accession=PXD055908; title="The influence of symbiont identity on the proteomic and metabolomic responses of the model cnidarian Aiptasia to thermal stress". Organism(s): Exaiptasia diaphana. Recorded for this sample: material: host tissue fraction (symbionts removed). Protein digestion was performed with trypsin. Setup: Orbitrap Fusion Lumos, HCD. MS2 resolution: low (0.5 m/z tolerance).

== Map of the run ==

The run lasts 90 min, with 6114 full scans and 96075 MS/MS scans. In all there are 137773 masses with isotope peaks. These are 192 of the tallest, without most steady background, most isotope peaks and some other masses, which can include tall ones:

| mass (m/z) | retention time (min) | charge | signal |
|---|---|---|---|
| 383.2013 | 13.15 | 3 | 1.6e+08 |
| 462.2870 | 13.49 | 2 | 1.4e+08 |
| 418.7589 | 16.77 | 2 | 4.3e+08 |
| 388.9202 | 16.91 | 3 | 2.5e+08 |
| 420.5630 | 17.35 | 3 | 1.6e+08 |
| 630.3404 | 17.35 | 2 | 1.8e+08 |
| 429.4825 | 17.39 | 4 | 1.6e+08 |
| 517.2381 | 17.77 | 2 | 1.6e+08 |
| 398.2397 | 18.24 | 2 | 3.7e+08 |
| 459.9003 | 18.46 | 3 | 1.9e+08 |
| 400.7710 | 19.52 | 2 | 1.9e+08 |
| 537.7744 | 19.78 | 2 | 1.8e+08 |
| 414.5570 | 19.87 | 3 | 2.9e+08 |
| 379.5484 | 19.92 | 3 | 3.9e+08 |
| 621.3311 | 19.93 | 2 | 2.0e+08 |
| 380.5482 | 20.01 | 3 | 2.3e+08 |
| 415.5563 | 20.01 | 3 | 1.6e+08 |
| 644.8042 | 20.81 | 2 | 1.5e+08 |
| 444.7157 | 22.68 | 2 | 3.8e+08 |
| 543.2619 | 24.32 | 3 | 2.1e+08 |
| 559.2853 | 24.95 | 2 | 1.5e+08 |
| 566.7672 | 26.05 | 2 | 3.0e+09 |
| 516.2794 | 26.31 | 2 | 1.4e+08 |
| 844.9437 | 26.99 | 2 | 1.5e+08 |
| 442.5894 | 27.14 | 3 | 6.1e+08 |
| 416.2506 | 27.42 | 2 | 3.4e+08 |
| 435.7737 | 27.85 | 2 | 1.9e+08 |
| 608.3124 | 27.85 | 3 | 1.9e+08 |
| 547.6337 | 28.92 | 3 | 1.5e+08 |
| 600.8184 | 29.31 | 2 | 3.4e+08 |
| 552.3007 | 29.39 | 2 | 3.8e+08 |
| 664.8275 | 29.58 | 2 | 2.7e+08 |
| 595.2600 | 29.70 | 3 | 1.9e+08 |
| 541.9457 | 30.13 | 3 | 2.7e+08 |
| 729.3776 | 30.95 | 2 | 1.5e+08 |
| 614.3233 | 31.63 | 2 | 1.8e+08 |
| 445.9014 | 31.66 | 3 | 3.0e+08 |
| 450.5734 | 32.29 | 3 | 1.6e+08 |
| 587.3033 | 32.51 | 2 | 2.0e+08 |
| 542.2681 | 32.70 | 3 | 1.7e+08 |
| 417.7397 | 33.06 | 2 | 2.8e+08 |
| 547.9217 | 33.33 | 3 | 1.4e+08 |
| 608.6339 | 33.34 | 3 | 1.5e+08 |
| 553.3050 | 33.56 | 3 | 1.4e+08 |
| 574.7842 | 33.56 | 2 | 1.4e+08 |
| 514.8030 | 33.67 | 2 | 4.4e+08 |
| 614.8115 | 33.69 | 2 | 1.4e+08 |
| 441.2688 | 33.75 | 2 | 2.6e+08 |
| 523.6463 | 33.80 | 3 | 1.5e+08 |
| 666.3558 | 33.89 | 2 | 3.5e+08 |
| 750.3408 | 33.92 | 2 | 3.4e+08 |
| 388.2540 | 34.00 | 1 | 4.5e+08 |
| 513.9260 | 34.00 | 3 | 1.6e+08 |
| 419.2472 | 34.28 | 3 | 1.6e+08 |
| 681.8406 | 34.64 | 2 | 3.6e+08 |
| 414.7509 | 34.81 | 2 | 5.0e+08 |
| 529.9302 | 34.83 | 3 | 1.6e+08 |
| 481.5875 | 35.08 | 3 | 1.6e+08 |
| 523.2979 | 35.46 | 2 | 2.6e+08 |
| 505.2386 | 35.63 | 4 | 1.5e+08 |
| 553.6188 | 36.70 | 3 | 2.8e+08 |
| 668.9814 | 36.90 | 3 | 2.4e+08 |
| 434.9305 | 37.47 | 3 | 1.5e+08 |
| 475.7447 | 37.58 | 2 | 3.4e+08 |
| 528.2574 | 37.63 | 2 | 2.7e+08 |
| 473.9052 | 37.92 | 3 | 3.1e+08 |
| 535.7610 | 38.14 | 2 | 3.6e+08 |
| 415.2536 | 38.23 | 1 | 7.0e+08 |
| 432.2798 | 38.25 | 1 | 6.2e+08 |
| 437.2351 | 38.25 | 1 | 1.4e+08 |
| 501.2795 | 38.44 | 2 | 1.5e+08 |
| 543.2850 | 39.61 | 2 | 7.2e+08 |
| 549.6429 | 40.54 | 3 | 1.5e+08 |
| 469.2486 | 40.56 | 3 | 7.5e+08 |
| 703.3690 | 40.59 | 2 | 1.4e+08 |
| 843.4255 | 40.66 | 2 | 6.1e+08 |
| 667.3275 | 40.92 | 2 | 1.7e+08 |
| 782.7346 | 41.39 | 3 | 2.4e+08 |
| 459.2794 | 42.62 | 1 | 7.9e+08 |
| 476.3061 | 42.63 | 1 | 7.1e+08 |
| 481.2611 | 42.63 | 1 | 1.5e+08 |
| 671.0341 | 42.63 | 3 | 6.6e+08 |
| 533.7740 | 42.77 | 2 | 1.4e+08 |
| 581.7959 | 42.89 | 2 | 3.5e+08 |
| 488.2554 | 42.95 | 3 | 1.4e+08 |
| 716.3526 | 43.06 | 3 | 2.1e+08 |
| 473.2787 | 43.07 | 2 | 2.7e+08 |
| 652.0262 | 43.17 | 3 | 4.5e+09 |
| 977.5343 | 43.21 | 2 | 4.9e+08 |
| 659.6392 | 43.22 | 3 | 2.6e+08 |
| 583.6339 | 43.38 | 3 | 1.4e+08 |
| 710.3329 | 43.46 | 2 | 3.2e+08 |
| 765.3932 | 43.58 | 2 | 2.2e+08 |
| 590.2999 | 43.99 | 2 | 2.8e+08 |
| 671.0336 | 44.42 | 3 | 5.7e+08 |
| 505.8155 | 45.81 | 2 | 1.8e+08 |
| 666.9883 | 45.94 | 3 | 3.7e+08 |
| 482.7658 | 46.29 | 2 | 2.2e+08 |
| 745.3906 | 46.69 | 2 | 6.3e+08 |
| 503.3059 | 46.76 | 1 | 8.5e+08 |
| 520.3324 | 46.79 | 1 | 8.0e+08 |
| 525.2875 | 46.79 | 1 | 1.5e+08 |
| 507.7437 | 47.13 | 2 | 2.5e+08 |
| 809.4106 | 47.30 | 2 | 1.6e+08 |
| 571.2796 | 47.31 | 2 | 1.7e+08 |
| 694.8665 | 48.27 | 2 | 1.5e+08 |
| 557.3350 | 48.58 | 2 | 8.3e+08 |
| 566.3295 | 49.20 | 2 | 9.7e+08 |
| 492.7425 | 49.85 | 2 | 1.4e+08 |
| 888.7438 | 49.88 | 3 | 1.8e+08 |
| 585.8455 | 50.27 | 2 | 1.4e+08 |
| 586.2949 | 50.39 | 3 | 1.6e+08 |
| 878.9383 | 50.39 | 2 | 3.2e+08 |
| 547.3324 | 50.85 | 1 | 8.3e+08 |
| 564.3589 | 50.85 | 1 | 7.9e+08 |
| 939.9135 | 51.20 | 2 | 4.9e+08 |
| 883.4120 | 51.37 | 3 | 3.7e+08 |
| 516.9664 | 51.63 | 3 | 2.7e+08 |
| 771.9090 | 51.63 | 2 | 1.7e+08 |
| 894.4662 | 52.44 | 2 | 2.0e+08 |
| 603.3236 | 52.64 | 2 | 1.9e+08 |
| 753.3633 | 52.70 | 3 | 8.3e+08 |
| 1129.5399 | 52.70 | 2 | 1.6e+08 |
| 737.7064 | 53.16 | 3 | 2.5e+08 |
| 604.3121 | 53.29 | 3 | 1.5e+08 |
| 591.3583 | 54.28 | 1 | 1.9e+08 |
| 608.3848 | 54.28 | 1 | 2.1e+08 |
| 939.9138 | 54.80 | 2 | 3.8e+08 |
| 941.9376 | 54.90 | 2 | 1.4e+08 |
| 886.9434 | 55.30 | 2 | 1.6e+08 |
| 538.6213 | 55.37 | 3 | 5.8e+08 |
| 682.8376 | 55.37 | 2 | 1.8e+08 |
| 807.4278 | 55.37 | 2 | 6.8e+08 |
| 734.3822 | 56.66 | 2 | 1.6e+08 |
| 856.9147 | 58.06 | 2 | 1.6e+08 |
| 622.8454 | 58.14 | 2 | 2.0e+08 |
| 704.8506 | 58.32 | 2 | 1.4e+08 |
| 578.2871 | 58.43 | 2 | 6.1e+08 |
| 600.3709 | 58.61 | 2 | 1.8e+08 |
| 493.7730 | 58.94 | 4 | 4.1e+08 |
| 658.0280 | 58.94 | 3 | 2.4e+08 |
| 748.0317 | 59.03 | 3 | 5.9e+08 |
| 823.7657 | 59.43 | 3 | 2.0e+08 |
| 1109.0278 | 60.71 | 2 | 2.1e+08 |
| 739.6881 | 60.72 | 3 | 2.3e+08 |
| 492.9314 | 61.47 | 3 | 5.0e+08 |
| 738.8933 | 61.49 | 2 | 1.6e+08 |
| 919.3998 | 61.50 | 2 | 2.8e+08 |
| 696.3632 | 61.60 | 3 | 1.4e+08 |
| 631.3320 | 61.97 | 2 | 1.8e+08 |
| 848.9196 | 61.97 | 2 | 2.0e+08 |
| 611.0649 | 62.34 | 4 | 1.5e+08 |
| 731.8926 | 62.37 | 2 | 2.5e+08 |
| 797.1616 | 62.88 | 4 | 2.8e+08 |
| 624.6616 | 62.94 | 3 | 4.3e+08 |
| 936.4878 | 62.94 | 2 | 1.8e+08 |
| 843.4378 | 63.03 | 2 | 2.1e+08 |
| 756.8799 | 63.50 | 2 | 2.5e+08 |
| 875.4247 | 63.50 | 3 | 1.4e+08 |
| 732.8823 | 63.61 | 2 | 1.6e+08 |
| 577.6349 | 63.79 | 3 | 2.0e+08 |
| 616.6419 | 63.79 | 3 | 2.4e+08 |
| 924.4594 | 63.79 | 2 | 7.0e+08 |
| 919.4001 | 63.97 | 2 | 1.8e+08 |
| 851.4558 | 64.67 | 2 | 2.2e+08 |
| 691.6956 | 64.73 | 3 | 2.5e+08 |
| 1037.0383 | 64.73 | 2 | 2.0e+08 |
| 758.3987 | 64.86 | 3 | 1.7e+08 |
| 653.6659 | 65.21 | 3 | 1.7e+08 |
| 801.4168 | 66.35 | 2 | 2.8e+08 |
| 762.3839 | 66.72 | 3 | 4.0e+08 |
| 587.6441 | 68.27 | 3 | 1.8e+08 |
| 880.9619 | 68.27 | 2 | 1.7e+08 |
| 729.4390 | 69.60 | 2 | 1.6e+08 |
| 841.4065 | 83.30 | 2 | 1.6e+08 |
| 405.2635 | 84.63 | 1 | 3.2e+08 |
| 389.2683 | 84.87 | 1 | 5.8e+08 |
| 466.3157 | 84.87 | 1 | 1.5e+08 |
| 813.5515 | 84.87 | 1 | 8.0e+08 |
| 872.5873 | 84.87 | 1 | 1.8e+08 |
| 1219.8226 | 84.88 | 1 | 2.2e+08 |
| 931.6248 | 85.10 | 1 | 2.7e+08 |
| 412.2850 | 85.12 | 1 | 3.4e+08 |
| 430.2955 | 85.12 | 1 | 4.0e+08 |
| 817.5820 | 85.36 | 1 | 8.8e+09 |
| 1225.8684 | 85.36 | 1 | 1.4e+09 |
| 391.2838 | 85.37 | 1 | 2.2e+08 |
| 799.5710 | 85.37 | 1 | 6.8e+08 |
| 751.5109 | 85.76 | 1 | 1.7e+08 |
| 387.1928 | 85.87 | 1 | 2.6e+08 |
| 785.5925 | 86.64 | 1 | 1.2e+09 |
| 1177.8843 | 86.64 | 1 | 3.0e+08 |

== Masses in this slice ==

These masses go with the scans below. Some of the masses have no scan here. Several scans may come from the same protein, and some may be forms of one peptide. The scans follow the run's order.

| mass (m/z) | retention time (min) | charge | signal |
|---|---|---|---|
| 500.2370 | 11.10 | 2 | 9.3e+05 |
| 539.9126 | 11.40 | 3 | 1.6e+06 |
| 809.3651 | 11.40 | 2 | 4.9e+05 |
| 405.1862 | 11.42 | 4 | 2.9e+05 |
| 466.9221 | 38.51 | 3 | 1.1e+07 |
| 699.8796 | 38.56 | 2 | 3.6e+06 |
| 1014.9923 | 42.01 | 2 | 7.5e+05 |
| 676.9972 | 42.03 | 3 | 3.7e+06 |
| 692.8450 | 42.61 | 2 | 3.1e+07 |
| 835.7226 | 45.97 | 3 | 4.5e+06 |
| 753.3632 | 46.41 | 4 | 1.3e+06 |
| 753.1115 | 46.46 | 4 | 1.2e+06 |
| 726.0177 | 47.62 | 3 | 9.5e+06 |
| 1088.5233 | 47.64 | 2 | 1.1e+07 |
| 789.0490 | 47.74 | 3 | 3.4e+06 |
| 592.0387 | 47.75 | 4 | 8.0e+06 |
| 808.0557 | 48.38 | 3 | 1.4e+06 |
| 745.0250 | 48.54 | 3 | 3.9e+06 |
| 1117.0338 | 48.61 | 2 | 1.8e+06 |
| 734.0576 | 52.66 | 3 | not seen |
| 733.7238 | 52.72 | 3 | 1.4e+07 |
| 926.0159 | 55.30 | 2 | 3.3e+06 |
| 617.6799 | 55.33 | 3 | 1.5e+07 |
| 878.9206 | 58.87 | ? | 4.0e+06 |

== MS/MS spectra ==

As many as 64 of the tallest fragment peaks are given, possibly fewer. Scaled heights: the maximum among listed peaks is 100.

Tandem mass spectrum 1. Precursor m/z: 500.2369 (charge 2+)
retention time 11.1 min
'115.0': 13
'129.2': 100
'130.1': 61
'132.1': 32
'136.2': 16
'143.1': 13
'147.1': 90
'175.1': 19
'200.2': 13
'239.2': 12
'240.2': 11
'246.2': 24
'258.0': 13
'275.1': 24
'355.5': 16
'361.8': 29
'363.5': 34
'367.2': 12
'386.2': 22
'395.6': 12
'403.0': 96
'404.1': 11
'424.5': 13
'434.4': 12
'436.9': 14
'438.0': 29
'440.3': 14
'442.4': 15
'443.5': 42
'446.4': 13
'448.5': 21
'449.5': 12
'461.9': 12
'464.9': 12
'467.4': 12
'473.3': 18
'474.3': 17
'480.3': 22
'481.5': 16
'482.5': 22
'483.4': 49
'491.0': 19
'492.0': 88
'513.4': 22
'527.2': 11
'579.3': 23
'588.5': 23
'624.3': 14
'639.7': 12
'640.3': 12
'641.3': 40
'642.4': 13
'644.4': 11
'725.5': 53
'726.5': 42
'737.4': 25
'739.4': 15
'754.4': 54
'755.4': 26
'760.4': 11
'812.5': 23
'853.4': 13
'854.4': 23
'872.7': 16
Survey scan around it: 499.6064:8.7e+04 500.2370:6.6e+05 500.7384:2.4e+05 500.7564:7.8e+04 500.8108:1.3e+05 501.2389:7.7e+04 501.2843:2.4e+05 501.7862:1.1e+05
Likeliest peptide: NC[Carbamidomethyl]HDNLVK (confident, 99%)
From: CSC1-like protein ERD4 (A0A913XBP6)
Fragment assignments: 147.1 (y1) | 246.2 (y2) | 473.3 (y4) | 588.5 (y5) | 725.5 (y6) | 363.5 (y6^2) | 443.5 (y7^2) | 275.1 (b2) | 527.2 (b4) | 641.3 (b5) | 754.4 (b6) | 853.4 (b7) | 129.2 (y1-18) | 258.0 (b2-17) | 642.4 (b5 M+1) | 755.4 (b6 M+1)

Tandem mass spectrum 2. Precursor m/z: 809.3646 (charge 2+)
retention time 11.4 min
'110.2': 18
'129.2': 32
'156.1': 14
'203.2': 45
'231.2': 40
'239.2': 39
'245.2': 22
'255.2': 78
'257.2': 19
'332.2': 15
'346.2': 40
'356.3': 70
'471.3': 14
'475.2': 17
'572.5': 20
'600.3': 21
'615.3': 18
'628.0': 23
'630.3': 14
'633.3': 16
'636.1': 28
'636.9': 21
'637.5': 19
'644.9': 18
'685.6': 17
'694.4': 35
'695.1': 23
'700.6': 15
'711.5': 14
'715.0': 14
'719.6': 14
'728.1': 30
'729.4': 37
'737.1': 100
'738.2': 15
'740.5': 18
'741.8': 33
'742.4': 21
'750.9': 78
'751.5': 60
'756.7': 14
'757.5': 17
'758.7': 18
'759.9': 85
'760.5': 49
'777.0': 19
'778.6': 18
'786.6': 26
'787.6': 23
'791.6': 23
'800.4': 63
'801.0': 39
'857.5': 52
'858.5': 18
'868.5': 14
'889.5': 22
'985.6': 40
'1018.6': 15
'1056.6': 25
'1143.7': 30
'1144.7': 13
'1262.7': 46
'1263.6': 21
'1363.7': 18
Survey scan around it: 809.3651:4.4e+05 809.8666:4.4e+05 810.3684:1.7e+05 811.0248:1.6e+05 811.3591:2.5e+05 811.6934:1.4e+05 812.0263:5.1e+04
Likeliest peptide: TEDESAKKEEDTHV (confident, 99%)
From: CSC1-like protein ERD4 (A0A913XBP6)
Fragment assignments: 255.2 (y2) | 356.3 (y3) | 471.3 (y4) | 600.3 (y5) | 729.4 (y6) | 857.5 (y7) | 985.6 (y8) | 1056.6 (y9) | 1143.7 (y10) | 572.5 (y10^2) | 694.4 (y12^2) | 231.2 (b2) | 346.2 (b3) | 475.2 (b4) | 633.3 (b6) | 889.5 (b8) | 1018.6 (b9) | 1262.7 (b11) | 1363.7 (b12) | 750.9 (b13^2) | 711.5 (y6-18) | 628.0 (y11-18^2) | 615.3 (b6-18) | 203.2 (a2) | 800.4 (precursor-18^2) | 110.2 (imm H) | 858.5 (y7 M+1) | 1144.7 (y10 M+1) | 1263.6 (b11 M+1)

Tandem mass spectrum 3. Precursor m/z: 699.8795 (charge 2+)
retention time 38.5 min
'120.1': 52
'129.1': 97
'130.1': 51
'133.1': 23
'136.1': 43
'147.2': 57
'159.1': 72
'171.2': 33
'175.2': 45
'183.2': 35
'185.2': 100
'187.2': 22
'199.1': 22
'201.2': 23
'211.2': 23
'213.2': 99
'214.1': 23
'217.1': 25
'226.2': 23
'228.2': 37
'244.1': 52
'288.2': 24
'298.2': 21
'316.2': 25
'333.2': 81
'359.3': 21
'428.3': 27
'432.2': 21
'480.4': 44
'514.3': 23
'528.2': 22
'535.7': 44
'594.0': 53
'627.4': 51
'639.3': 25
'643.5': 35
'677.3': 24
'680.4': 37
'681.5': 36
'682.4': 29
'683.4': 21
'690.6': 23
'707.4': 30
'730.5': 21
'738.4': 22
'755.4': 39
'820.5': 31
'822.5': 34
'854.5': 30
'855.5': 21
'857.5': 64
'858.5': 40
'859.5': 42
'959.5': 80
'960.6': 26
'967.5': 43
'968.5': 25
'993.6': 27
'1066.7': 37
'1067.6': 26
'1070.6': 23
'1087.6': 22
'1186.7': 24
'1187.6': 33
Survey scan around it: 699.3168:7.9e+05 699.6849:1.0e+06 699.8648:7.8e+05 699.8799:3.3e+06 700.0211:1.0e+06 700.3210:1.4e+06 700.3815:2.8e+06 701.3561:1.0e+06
Likeliest peptide: LVVQHDQFVWK (confident, 99%)
From: CSC1-like protein ERD4 (A0A913XBP6)
Fragment assignments: 147.2 (y1) | 333.2 (y2) | 432.2 (y3) | 707.4 (y5) | 822.5 (y6) | 959.5 (y7) | 480.4 (y7^2) | 1087.6 (y8) | 1186.7 (y9) | 594.0 (y9^2) | 643.5 (y10^2) | 213.2 (b2) | 820.5 (b7) | 967.5 (b8) | 1066.7 (b9) | 129.1 (y1-18) | 316.2 (y2-17) | 1070.6 (y8-17) | 185.2 (a2) | 120.1 (imm F) | 159.1 (imm W) | 960.6 (y7 M+1) | 968.5 (b8 M+1) | 1067.6 (b9 M+1)

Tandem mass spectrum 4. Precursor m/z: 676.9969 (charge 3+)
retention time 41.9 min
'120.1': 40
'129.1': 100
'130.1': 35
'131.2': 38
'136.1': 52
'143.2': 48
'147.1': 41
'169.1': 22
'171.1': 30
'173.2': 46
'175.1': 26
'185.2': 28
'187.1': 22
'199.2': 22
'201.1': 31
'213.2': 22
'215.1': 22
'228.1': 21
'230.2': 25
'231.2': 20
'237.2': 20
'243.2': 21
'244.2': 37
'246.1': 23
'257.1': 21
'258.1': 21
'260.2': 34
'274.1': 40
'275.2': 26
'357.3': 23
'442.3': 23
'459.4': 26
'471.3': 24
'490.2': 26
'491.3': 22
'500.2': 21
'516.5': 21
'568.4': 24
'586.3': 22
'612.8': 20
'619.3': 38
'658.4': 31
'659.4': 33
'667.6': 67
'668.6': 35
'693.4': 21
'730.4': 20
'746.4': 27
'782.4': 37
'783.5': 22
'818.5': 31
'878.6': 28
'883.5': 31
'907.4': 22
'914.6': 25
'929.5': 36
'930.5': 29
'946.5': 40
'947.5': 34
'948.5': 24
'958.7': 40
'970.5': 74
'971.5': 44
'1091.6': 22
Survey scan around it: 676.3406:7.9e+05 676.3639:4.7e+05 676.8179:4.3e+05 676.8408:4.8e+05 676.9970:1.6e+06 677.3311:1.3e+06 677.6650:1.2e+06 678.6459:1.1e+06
Likeliest peptide: LC[Carbamidomethyl]GGEKVDSISTYETELK (confident, 99%)
From: CSC1-like protein ERD4 (A0A913XBP6)
Fragment assignments: 147.1 (y1) | 260.2 (y2) | 490.2 (y4) | 619.3 (y5) | 782.4 (y6) | 883.5 (y7) | 442.3 (y7^2) | 970.5 (y8) | 878.6 (y16^2) | 958.7 (y17^2) | 274.1 (b2) | 946.5 (b9) | 129.1 (y1-18) | 243.2 (y2-17) | 246.1 (a2) | 136.1 (imm Y) | 783.5 (y6 M+1) | 971.5 (y8 M+1)

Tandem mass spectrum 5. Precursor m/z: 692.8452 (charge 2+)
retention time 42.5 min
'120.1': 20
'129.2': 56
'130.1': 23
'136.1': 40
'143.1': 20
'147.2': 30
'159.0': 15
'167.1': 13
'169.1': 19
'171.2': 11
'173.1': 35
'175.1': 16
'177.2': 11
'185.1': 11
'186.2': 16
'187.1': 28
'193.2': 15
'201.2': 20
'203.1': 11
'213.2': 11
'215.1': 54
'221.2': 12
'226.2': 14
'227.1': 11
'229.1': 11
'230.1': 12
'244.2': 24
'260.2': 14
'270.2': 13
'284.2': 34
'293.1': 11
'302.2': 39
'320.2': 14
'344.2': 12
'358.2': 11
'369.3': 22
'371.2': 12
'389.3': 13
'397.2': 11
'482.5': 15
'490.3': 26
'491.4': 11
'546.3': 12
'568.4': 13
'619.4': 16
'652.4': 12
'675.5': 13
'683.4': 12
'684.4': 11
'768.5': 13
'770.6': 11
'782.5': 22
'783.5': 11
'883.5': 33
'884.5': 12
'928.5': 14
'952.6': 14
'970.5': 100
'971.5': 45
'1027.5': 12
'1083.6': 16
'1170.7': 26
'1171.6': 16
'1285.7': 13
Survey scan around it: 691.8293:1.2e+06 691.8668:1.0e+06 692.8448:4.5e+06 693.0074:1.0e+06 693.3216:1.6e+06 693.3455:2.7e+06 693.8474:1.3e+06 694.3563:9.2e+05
Relative to scan 4, this peptide measures about 644.29 Da lighter. The peaks in common include that scan's y1, y2, y4, y5, y6, y7 and y8. Moved by the same mass: scan 4's b9 to 302.2 (b3 here).
Likeliest peptide: VDSISTYETELK (confident, 99%)
From: CSC1-like protein ERD4 (A0A913XBP6)
Fragment assignments: 147.2 (y1) | 260.2 (y2) | 389.3 (y3) | 490.3 (y4) | 619.4 (y5) | 782.5 (y6) | 883.5 (y7) | 970.5 (y8) | 1083.6 (y9) | 1170.7 (y10) | 1285.7 (y11) | 215.1 (b2) | 302.2 (b3) | 129.2 (y1-18) | 371.2 (y3-18) | 284.2 (b3-18) | 397.2 (b4-18) | 187.1 (a2) | 136.1 (imm Y) | 491.4 (y4 M+1) | 783.5 (y6 M+1) | 884.5 (y7 M+1) | 971.5 (y8 M+1) | 1171.6 (y10 M+1)

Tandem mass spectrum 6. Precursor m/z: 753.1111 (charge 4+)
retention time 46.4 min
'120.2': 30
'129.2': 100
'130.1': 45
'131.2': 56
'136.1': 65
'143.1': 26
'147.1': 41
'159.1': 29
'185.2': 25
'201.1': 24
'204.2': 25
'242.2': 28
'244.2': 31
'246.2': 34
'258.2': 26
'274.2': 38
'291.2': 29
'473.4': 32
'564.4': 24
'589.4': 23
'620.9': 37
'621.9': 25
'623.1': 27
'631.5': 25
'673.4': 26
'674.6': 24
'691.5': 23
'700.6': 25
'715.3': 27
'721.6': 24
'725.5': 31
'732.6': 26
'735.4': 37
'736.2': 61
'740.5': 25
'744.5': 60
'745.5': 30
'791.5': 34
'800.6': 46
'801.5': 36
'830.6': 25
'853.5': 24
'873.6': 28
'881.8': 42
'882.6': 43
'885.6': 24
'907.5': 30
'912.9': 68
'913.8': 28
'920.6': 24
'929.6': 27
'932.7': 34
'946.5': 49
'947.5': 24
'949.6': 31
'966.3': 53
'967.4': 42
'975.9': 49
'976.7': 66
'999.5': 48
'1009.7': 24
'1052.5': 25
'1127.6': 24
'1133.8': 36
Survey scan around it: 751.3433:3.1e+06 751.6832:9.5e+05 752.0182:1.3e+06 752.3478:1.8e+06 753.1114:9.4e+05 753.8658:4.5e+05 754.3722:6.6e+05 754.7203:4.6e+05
Against scan 4, this peptide measures about 980.45 Da heavier. The peaks in common include scan 4's b2, b9 and y1. Shifted by that mass, divided by the ion's charge: that scan's y7^2 to 932.7 (y15^2 here).
Likeliest peptide: LC[Carbamidomethyl]GGEKVDSISTYETELKNC[Carbamidomethyl]HDNLVK (confident, 99%)
From: CSC1-like protein ERD4 (A0A913XBP6)
Fragment assignments: 147.1 (y1) | 246.2 (y2) | 473.4 (y4) | 725.5 (y6) | 999.5 (y8) | 1127.6 (y9) | 564.4 (y9^2) | 620.9 (y10^2) | 800.6 (y13^2) | 881.8 (y14^2) | 932.7 (y15^2) | 975.9 (y16^2) | 1133.8 (y19^2) | 912.9 (y24^3) | 966.3 (y25^3) | 274.2 (b2) | 744.5 (b7) | 946.5 (b9) | 129.2 (y1-18) | 885.6 (b16^2 or y7) | 136.1 (imm Y) | 745.5 (b7 M+1) | 947.5 (b9 M+1)

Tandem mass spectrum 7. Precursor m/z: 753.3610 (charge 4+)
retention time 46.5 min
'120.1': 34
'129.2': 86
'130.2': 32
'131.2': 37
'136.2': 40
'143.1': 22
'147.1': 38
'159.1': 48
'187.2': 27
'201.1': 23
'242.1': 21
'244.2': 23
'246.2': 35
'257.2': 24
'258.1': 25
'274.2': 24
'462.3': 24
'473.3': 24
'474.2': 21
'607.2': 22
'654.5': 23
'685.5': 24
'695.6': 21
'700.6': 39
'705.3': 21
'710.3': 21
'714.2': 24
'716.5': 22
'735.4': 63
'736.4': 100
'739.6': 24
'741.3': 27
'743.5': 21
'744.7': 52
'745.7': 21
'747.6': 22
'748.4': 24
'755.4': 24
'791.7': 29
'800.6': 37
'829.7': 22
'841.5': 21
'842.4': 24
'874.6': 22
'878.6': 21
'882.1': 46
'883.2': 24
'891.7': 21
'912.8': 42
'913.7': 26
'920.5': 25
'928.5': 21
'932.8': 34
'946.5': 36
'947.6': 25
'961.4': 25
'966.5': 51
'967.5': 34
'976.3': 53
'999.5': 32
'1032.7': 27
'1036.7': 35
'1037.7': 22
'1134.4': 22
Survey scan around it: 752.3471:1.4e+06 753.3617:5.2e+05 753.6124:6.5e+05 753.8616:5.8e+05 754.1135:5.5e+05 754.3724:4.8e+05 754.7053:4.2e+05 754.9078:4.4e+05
Likeliest peptide: LC[Carbamidomethyl]GGEKVDSISTYETELKNC[Carbamidomethyl]HDNLVK selected as M+1 (probable, 85%); alternatively LC[Carbamidomethyl]GGEKVDSISTYETELKN[Deamidated]C[Carbamidomethyl]HDNLVK (unlikely, 10%); alternatively LC[Carbamidomethyl]GGEKVDSISTYETELKNC[Carbamidomethyl]HDN[Deamidated]LVK (unlikely, 5%)
Either deamidation, or the instrument picked a heavier isotope.
From: CSC1-like protein ERD4 (A0A913XBP6)
Fragment assignments (best match): 147.1 (y1) | 246.2 (y2) | 473.3 (y4) | 999.5 (y8) | 685.5 (y11^2) | 800.6 (y13^2) | 882.1 (y14^2) | 932.8 (y15^2) | 976.3 (y16^2) | 1032.7 (y17^2) | 912.8 (y24^3) | 966.5 (y25^3) | 274.2 (b2) | 946.5 (b9) | 129.2 (y1-18) | 841.5 (b8-18) | 842.4 (b8-17) | 928.5 (b9-18) | 136.2 (imm Y) | 947.6 (b9 M+1)

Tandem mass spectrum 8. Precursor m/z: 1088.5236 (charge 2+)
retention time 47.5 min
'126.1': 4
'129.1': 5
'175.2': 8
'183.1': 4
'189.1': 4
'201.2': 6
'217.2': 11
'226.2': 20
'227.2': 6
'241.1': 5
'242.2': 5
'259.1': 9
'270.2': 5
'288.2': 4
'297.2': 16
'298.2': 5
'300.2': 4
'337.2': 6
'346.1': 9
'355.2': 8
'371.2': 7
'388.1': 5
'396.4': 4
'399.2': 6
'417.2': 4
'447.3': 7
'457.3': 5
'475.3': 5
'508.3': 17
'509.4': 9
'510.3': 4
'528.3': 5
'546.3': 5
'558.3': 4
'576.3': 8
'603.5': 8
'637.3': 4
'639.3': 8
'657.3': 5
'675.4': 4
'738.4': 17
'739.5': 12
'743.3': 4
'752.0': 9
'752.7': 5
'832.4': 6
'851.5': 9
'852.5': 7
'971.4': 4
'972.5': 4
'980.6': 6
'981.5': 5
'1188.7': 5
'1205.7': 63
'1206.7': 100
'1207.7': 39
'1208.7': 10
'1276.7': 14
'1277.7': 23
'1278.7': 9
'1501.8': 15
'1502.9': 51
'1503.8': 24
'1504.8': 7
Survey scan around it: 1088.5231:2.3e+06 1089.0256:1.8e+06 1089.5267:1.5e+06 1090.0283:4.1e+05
Likeliest peptide: VTSEEEPQAPQEITEGYIR (confident, 99%)
From: CSC1-like protein ERD4 (A0A913XBP6)
Fragment assignments: 175.2 (y1) | 508.3 (y4) | 637.3 (y5) | 738.4 (y6) | 851.5 (y7) | 980.6 (y8) | 1205.7 (y10) | 603.5 (y10^2) | 1276.7 (y11) | 639.3 (y11^2) | 1501.8 (y13) | 201.2 (b2) | 417.2 (b4) | 546.3 (b5) | 675.4 (b6) | 971.4 (b9) | 1188.7 (y10-17) | 183.1 (b2-18) | 399.2 (b4-18) | 528.3 (b5-18) | 657.3 (b6-18)

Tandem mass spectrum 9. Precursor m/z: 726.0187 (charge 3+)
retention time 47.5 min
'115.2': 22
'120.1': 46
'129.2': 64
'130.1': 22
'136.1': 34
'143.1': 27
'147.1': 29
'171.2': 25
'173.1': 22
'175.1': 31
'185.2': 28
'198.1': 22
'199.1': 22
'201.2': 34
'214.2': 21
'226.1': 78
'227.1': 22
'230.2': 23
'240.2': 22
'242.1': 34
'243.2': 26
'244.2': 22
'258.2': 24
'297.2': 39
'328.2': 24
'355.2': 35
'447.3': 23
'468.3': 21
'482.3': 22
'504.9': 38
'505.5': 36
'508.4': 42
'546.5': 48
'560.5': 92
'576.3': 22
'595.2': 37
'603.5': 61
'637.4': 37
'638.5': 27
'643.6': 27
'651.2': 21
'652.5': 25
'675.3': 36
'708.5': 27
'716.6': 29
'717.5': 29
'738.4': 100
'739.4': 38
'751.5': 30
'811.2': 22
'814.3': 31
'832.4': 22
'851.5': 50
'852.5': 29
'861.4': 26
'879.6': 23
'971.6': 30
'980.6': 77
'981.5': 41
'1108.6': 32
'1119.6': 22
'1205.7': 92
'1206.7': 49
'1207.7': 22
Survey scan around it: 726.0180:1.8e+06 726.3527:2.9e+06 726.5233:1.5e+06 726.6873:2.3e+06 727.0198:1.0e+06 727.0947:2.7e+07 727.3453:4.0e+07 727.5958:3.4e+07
Same neutral mass as scan 8, at another charge and at about the same time. Shared peaks include that scan's y1, y4, y5, y6, y7, y8, y10 and y10^2.
Likeliest peptide: VTSEEEPQAPQEITEGYIR (confident, 99%)
From: CSC1-like protein ERD4 (A0A913XBP6)
Fragment assignments: 175.1 (y1) | 508.4 (y4) | 637.4 (y5) | 738.4 (y6) | 851.5 (y7) | 980.6 (y8) | 1108.6 (y9) | 1205.7 (y10) | 603.5 (y10^2) | 751.5 (y13^2) | 201.2 (b2) | 675.3 (b6) | 971.6 (b9) | 173.1 (a2) | 136.1 (imm Y) | 739.4 (y6 M+1) | 852.5 (y7 M+1) | 981.5 (y8 M+1) | 1206.7 (y10 M+1)

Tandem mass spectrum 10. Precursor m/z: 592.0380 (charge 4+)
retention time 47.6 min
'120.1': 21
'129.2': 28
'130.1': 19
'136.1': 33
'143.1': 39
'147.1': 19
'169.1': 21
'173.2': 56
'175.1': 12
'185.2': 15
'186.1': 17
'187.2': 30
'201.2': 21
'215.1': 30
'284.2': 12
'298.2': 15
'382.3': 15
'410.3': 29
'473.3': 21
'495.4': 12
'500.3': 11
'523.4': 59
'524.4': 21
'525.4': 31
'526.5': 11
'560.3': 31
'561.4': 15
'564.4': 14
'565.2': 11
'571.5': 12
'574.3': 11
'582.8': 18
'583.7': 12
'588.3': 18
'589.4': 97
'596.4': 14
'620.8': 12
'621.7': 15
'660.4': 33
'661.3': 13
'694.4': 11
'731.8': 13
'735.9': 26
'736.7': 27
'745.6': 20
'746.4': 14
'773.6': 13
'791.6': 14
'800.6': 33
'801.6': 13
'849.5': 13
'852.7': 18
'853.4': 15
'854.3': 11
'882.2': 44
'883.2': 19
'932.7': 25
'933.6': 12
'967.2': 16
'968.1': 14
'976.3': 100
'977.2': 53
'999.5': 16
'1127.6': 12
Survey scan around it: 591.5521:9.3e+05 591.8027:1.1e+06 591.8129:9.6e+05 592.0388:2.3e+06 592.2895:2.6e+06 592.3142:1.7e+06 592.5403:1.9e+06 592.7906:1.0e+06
Against scan 6, the neutral mass is about 644.29 Da lighter. Recurring here: that scan's y8, y9, y9^2, y10^2, y13^2, y14^2, y15^2 and y16^2.
Likeliest peptide: VDSISTYETELKNC[Carbamidomethyl]HDNLVK (confident, 99%)
From: CSC1-like protein ERD4 (A0A913XBP6)
Fragment assignments: 147.1 (y1) | 473.3 (y4) | 588.3 (y5) | 999.5 (y8) | 500.3 (y8^2) | 1127.6 (y9) | 564.4 (y9^2) | 620.8 (y10^2) | 735.9 (y12^2) | 800.6 (y13^2) | 882.2 (y14^2) | 932.7 (y15^2) | 976.3 (y16^2) | 215.1 (b2) | 129.2 (y1-18) | 284.2 (b3-18) | 187.2 (a2) | 136.1 (imm Y)

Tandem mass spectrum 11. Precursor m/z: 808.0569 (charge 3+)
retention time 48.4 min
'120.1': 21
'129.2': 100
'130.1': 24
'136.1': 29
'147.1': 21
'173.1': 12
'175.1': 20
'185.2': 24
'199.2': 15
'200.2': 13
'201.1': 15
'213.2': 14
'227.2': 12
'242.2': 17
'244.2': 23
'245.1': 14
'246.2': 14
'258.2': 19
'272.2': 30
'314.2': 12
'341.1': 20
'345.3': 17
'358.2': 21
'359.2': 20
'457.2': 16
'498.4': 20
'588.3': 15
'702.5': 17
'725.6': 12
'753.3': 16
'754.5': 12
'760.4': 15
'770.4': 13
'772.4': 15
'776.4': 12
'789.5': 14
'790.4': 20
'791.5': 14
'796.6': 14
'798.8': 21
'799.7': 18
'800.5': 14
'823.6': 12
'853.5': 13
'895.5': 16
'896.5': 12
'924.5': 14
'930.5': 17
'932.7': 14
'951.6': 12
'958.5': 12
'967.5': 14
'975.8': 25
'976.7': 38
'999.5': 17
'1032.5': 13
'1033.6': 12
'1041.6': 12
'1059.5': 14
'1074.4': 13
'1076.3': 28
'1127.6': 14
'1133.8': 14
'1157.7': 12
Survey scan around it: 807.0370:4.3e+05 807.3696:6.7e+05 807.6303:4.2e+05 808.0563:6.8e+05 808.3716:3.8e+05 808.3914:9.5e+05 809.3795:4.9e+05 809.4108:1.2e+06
Relative to scan 10, the neutral mass is about 57.03 Da heavier. The peaks in common include scan 10's y1, y5, y8, y9 and y15^2. Moved by the same mass: scan 10's b2 to 272.2.
Likeliest peptide: [Carbamidomethyl]-VDSISTYETELKNC[Carbamidomethyl]HDNLVK (likely, 75%); alternatively VD[Carbamidomethyl]SISTYETELKNC[Carbamidomethyl]HDNLVK (unlikely, 10%)
These differ only in where the modification sits.
From: CSC1-like protein ERD4 (A0A913XBP6)
Fragment assignments (best match): 147.1 (y1) | 246.2 (y2) | 588.3 (y5) | 725.6 (y6) | 999.5 (y8) | 1127.6 (y9) | 932.7 (y15^2) | 1076.3 (y18^2) | 1133.8 (y19^2) | 272.2 (b2) | 244.2 (a2) | 129.2 (a1 or y1-18) | 1032.5 (b17^2 or y17^2) | 136.1 (imm Y)

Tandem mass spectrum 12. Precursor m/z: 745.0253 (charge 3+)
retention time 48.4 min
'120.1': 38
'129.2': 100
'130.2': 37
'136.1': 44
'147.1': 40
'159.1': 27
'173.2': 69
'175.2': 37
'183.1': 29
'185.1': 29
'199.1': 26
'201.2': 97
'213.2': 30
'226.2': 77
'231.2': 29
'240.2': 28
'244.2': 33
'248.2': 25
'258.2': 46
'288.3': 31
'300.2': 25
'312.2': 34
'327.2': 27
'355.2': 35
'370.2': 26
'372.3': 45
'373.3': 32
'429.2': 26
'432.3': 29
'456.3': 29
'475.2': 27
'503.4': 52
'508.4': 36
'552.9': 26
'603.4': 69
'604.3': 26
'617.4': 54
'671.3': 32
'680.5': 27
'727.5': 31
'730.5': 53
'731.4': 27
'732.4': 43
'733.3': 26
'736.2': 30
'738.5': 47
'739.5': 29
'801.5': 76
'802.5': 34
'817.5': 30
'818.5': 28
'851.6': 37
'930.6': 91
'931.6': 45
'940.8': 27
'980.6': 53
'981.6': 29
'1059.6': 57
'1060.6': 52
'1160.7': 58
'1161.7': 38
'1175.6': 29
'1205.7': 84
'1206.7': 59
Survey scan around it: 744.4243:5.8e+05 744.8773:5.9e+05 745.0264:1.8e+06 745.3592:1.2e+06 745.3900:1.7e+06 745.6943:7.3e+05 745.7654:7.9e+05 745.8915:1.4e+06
Against scan 9, this peptide measures about 57.02 Da heavier. The peaks in common include scan 9's y1, y4, y6, y7, y8 and y10. Moved by the same mass: that scan's b2 to 258.2, b6 to 732.4.
Likeliest peptide: [Carbamidomethyl]-VTSEEEPQAPQEITEGYIR (likely, 70%)
From: CSC1-like protein ERD4 (A0A913XBP6), if the peptide is right
Fragment assignments: 175.2 (y1) | 288.3 (y2) | 226.2 (y3^2) | 508.4 (y4) | 738.5 (y6) | 851.6 (y7) | 980.6 (y8) | 1205.7 (y10) | 258.2 (b2) | 732.4 (b6) | 240.2 (b2-18) | 327.2 (b3-18) | 456.3 (b4-18) | 129.2 (a1) | 603.4 (y10^2 or b5) | 136.1 (imm Y) | 733.3 (b6 M+1) | 739.5 (y6 M+1) | 981.6 (y8 M+1) | 1206.7 (y10 M+1)

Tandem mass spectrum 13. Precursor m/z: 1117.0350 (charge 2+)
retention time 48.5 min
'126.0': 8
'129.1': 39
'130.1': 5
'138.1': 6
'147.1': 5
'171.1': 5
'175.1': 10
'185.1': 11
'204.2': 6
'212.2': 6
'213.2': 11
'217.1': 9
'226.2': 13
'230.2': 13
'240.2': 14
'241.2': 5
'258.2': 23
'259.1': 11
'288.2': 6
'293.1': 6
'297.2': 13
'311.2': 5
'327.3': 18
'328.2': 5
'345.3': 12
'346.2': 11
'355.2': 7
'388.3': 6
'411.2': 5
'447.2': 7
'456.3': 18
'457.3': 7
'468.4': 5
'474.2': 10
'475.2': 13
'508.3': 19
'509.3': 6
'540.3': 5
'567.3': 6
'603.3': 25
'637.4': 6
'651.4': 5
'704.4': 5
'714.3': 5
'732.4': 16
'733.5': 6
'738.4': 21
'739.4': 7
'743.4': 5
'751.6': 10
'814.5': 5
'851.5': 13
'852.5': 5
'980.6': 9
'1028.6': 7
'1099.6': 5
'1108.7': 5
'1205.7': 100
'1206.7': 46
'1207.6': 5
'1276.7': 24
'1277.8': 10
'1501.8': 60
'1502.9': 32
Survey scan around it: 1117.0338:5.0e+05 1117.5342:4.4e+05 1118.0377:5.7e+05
Against scan 9, this peptide measures about 57.02 Da heavier. Shared peaks include that scan's y1, y4, y5, y6, y7, y8, y10 and y13^2. Moved by the same mass: scan 9's b2 to 258.2, b6 to 732.4, b9 to 1028.6.
Likeliest peptide: [Carbamidomethyl]-VTSEEEPQAPQEITEGYIR (likely, 75%)
From: CSC1-like protein ERD4 (A0A913XBP6), if the peptide is right
Fragment assignments: 175.1 (y1) | 288.2 (y2) | 508.3 (y4) | 637.4 (y5) | 738.4 (y6) | 851.5 (y7) | 980.6 (y8) | 1205.7 (y10) | 1276.7 (y11) | 1501.8 (y13) | 751.6 (y13^2) | 258.2 (b2) | 345.3 (b3) | 474.2 (b4) | 603.3 (b5) | 732.4 (b6) | 1028.6 (b9) | 240.2 (b2-18) | 327.3 (b3-18) | 456.3 (b4-18) | 714.3 (b6-18) | 129.1 (a1) | 230.2 (a2) | 704.4 (a6) | 509.3 (y4 M+1) | 733.5 (b6 M+1) | 739.4 (y6 M+1) | 852.5 (y7 M+1) | 1206.7 (y10 M+1) | 1277.8 (y11 M+1) | 1502.9 (y13 M+1)

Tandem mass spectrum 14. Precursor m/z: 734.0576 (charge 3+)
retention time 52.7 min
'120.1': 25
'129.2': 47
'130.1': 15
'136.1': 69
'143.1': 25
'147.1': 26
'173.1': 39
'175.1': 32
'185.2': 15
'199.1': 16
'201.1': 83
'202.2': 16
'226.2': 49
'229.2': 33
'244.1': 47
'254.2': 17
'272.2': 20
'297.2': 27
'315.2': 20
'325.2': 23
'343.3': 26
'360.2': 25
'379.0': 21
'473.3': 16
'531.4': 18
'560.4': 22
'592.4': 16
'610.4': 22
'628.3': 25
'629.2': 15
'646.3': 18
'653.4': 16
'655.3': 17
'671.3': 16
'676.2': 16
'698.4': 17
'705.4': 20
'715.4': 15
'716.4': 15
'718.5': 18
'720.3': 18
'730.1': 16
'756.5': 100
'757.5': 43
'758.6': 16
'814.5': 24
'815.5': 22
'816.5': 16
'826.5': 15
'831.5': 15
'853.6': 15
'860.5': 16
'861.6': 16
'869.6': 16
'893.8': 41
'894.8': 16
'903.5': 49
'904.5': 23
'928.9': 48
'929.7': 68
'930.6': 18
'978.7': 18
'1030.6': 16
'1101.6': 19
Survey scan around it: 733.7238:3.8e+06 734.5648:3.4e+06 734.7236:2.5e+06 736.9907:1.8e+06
Likeliest peptide: AATVAAQC[Carbamidomethyl]QWDKIPVSINVK selected as M+1 (confident, 99%)
From: CSC1-like protein ERD4 (A0A913XBP6)
Fragment assignments: 147.1 (y1) | 360.2 (y3) | 473.3 (y4) | 560.4 (y5) | 756.5 (y7) | 869.6 (y8) | 893.8 (y15^2) | 928.9 (y16^2) | 978.7 (y17^2) | 143.1 (b2) | 244.1 (b3) | 343.3 (b4) | 129.2 (y1-18) | 229.2 (y2-17) | 226.2 (b3-18) | 325.2 (b4-18) | 757.5 (y7 M+1)

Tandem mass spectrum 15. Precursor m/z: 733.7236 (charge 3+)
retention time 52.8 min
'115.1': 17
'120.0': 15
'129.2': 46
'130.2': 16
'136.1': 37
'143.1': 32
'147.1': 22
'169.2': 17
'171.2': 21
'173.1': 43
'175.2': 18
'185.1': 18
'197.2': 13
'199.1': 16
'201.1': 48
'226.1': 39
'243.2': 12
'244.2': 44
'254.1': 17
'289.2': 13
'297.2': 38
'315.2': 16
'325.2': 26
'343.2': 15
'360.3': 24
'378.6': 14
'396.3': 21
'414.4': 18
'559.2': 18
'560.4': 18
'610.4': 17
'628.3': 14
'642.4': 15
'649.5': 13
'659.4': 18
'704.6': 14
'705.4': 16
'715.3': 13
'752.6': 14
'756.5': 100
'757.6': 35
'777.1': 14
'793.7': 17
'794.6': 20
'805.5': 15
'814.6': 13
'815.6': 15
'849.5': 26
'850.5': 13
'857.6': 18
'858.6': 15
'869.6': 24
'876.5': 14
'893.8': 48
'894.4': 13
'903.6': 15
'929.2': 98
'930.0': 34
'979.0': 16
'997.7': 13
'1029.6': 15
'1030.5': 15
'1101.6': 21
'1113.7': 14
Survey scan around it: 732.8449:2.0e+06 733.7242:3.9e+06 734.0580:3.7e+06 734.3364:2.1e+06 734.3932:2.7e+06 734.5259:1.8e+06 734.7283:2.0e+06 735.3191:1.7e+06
Likeliest peptide: AATVAAQC[Carbamidomethyl]QWDKIPVSINVK (confident, 99%)
From: CSC1-like protein ERD4 (A0A913XBP6)
Fragment assignments: 147.1 (y1) | 360.3 (y3) | 560.4 (y5) | 659.4 (y6) | 756.5 (y7) | 869.6 (y8) | 997.7 (y9) | 893.8 (y15^2) | 929.2 (y16^2) | 143.1 (b2) | 244.2 (b3) | 343.2 (b4) | 414.4 (b5) | 129.2 (y1-18) | 642.4 (y6-17) | 226.1 (b3-18) | 325.2 (b4-18) | 396.3 (b5-18) | 115.1 (a2) | 315.2 (a4) | 757.6 (y7 M+1)

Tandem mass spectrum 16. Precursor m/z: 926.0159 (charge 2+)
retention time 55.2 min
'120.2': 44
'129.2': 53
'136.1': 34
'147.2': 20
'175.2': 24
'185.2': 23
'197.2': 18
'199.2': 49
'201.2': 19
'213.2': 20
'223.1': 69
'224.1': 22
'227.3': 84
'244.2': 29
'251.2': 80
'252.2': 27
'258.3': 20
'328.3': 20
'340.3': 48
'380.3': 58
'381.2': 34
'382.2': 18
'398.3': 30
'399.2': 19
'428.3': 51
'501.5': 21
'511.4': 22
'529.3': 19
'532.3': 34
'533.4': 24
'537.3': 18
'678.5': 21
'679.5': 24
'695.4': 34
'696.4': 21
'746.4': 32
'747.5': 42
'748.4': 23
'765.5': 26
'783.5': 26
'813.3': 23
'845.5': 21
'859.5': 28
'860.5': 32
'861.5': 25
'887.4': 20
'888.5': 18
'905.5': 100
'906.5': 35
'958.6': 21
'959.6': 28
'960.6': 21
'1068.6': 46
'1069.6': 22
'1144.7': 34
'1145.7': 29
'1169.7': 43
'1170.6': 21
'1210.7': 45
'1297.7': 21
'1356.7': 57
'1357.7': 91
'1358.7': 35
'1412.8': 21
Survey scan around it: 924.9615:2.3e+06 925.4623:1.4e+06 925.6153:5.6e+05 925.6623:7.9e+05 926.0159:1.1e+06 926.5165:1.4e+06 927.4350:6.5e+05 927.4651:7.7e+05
Likeliest peptide: LLLVDKTYPLGTFNEK (confident, 99%)
From: CSC1-like protein ERD4 (A0A913XBP6)
Fragment assignments: 147.2 (y1) | 537.3 (y4) | 695.4 (y6) | 905.5 (y8) | 1068.6 (y9) | 1169.7 (y10) | 1297.7 (y11) | 1412.8 (y12) | 813.3 (y14^2) | 227.3 (b2) | 340.3 (b3) | 783.5 (b7) | 129.2 (y1-18) | 258.3 (y2-18) | 765.5 (b7-18) | 199.2 (a2) | 120.2 (imm F) | 136.1 (imm Y) | 906.5 (y8 M+1) | 1069.6 (y9 M+1) | 1170.6 (y10 M+1)

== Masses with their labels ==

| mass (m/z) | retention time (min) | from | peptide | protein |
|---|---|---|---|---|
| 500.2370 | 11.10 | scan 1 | NC[Carbamidomethyl]HDNLVK | CSC1-like protein ERD4 (A0A913XBP6) |
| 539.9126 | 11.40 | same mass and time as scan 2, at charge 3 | TEDESAKKEEDTHV | CSC1-like protein ERD4 (A0A913XBP6) |
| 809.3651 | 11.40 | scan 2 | TEDESAKKEEDTHV | CSC1-like protein ERD4 (A0A913XBP6) |
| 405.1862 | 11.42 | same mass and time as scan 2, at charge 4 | TEDESAKKEEDTHV | CSC1-like protein ERD4 (A0A913XBP6) |
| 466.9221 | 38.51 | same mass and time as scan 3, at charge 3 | LVVQHDQFVWK | CSC1-like protein ERD4 (A0A913XBP6) |
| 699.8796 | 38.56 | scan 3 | LVVQHDQFVWK | CSC1-like protein ERD4 (A0A913XBP6) |
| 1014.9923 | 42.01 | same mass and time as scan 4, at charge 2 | LC[Carbamidomethyl]GGEKVDSISTYETELK | CSC1-like protein ERD4 (A0A913XBP6) |
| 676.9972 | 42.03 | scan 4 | LC[Carbamidomethyl]GGEKVDSISTYETELK | CSC1-like protein ERD4 (A0A913XBP6) |
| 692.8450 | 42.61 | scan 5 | VDSISTYETELK | CSC1-like protein ERD4 (A0A913XBP6) |
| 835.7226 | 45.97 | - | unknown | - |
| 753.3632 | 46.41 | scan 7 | LC[Carbamidomethyl]GGEKVDSISTYETELKNC[Carbamidomethyl]HDNLVK selected as M+1 | CSC1-like protein ERD4 (A0A913XBP6) |
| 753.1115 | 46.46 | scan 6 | LC[Carbamidomethyl]GGEKVDSISTYETELKNC[Carbamidomethyl]HDNLVK | CSC1-like protein ERD4 (A0A913XBP6) |
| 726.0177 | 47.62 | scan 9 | VTSEEEPQAPQEITEGYIR | CSC1-like protein ERD4 (A0A913XBP6) |
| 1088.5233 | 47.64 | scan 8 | VTSEEEPQAPQEITEGYIR | CSC1-like protein ERD4 (A0A913XBP6) |
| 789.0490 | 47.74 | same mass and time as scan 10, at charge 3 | VDSISTYETELKNC[Carbamidomethyl]HDNLVK | CSC1-like protein ERD4 (A0A913XBP6) |
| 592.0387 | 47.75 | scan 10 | VDSISTYETELKNC[Carbamidomethyl]HDNLVK | CSC1-like protein ERD4 (A0A913XBP6) |
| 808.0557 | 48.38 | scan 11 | [Carbamidomethyl]-VDSISTYETELKNC[Carbamidomethyl]HDNLVK (site uncertain) | CSC1-like protein ERD4 (A0A913XBP6) |
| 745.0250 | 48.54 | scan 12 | [Carbamidomethyl]-VTSEEEPQAPQEITEGYIR (uncertain) | CSC1-like protein ERD4 (A0A913XBP6), if the peptide is right |
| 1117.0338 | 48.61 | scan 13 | [Carbamidomethyl]-VTSEEEPQAPQEITEGYIR (uncertain) | CSC1-like protein ERD4 (A0A913XBP6), if the peptide is right |
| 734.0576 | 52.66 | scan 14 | AATVAAQC[Carbamidomethyl]QWDKIPVSINVK selected as M+1 | CSC1-like protein ERD4 (A0A913XBP6) |
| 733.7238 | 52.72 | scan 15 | AATVAAQC[Carbamidomethyl]QWDKIPVSINVK | CSC1-like protein ERD4 (A0A913XBP6) |
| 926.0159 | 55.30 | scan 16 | LLLVDKTYPLGTFNEK | CSC1-like protein ERD4 (A0A913XBP6) |
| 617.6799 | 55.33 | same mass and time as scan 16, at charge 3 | LLLVDKTYPLGTFNEK | CSC1-like protein ERD4 (A0A913XBP6) |
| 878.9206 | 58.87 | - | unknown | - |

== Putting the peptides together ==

- Scans 1, 2, 3, 4, 5, 6, 7, 8, 9, 10, 11, 14, 15 and 16: 10 peptides of CSC1-like protein ERD4 (A0A913XBP6). These scans cover residues 65-80, 243-253, 274-299, 320-339, 677-695 and 733-746 of its 746 residues. Scans 12 and 13 may belong here too.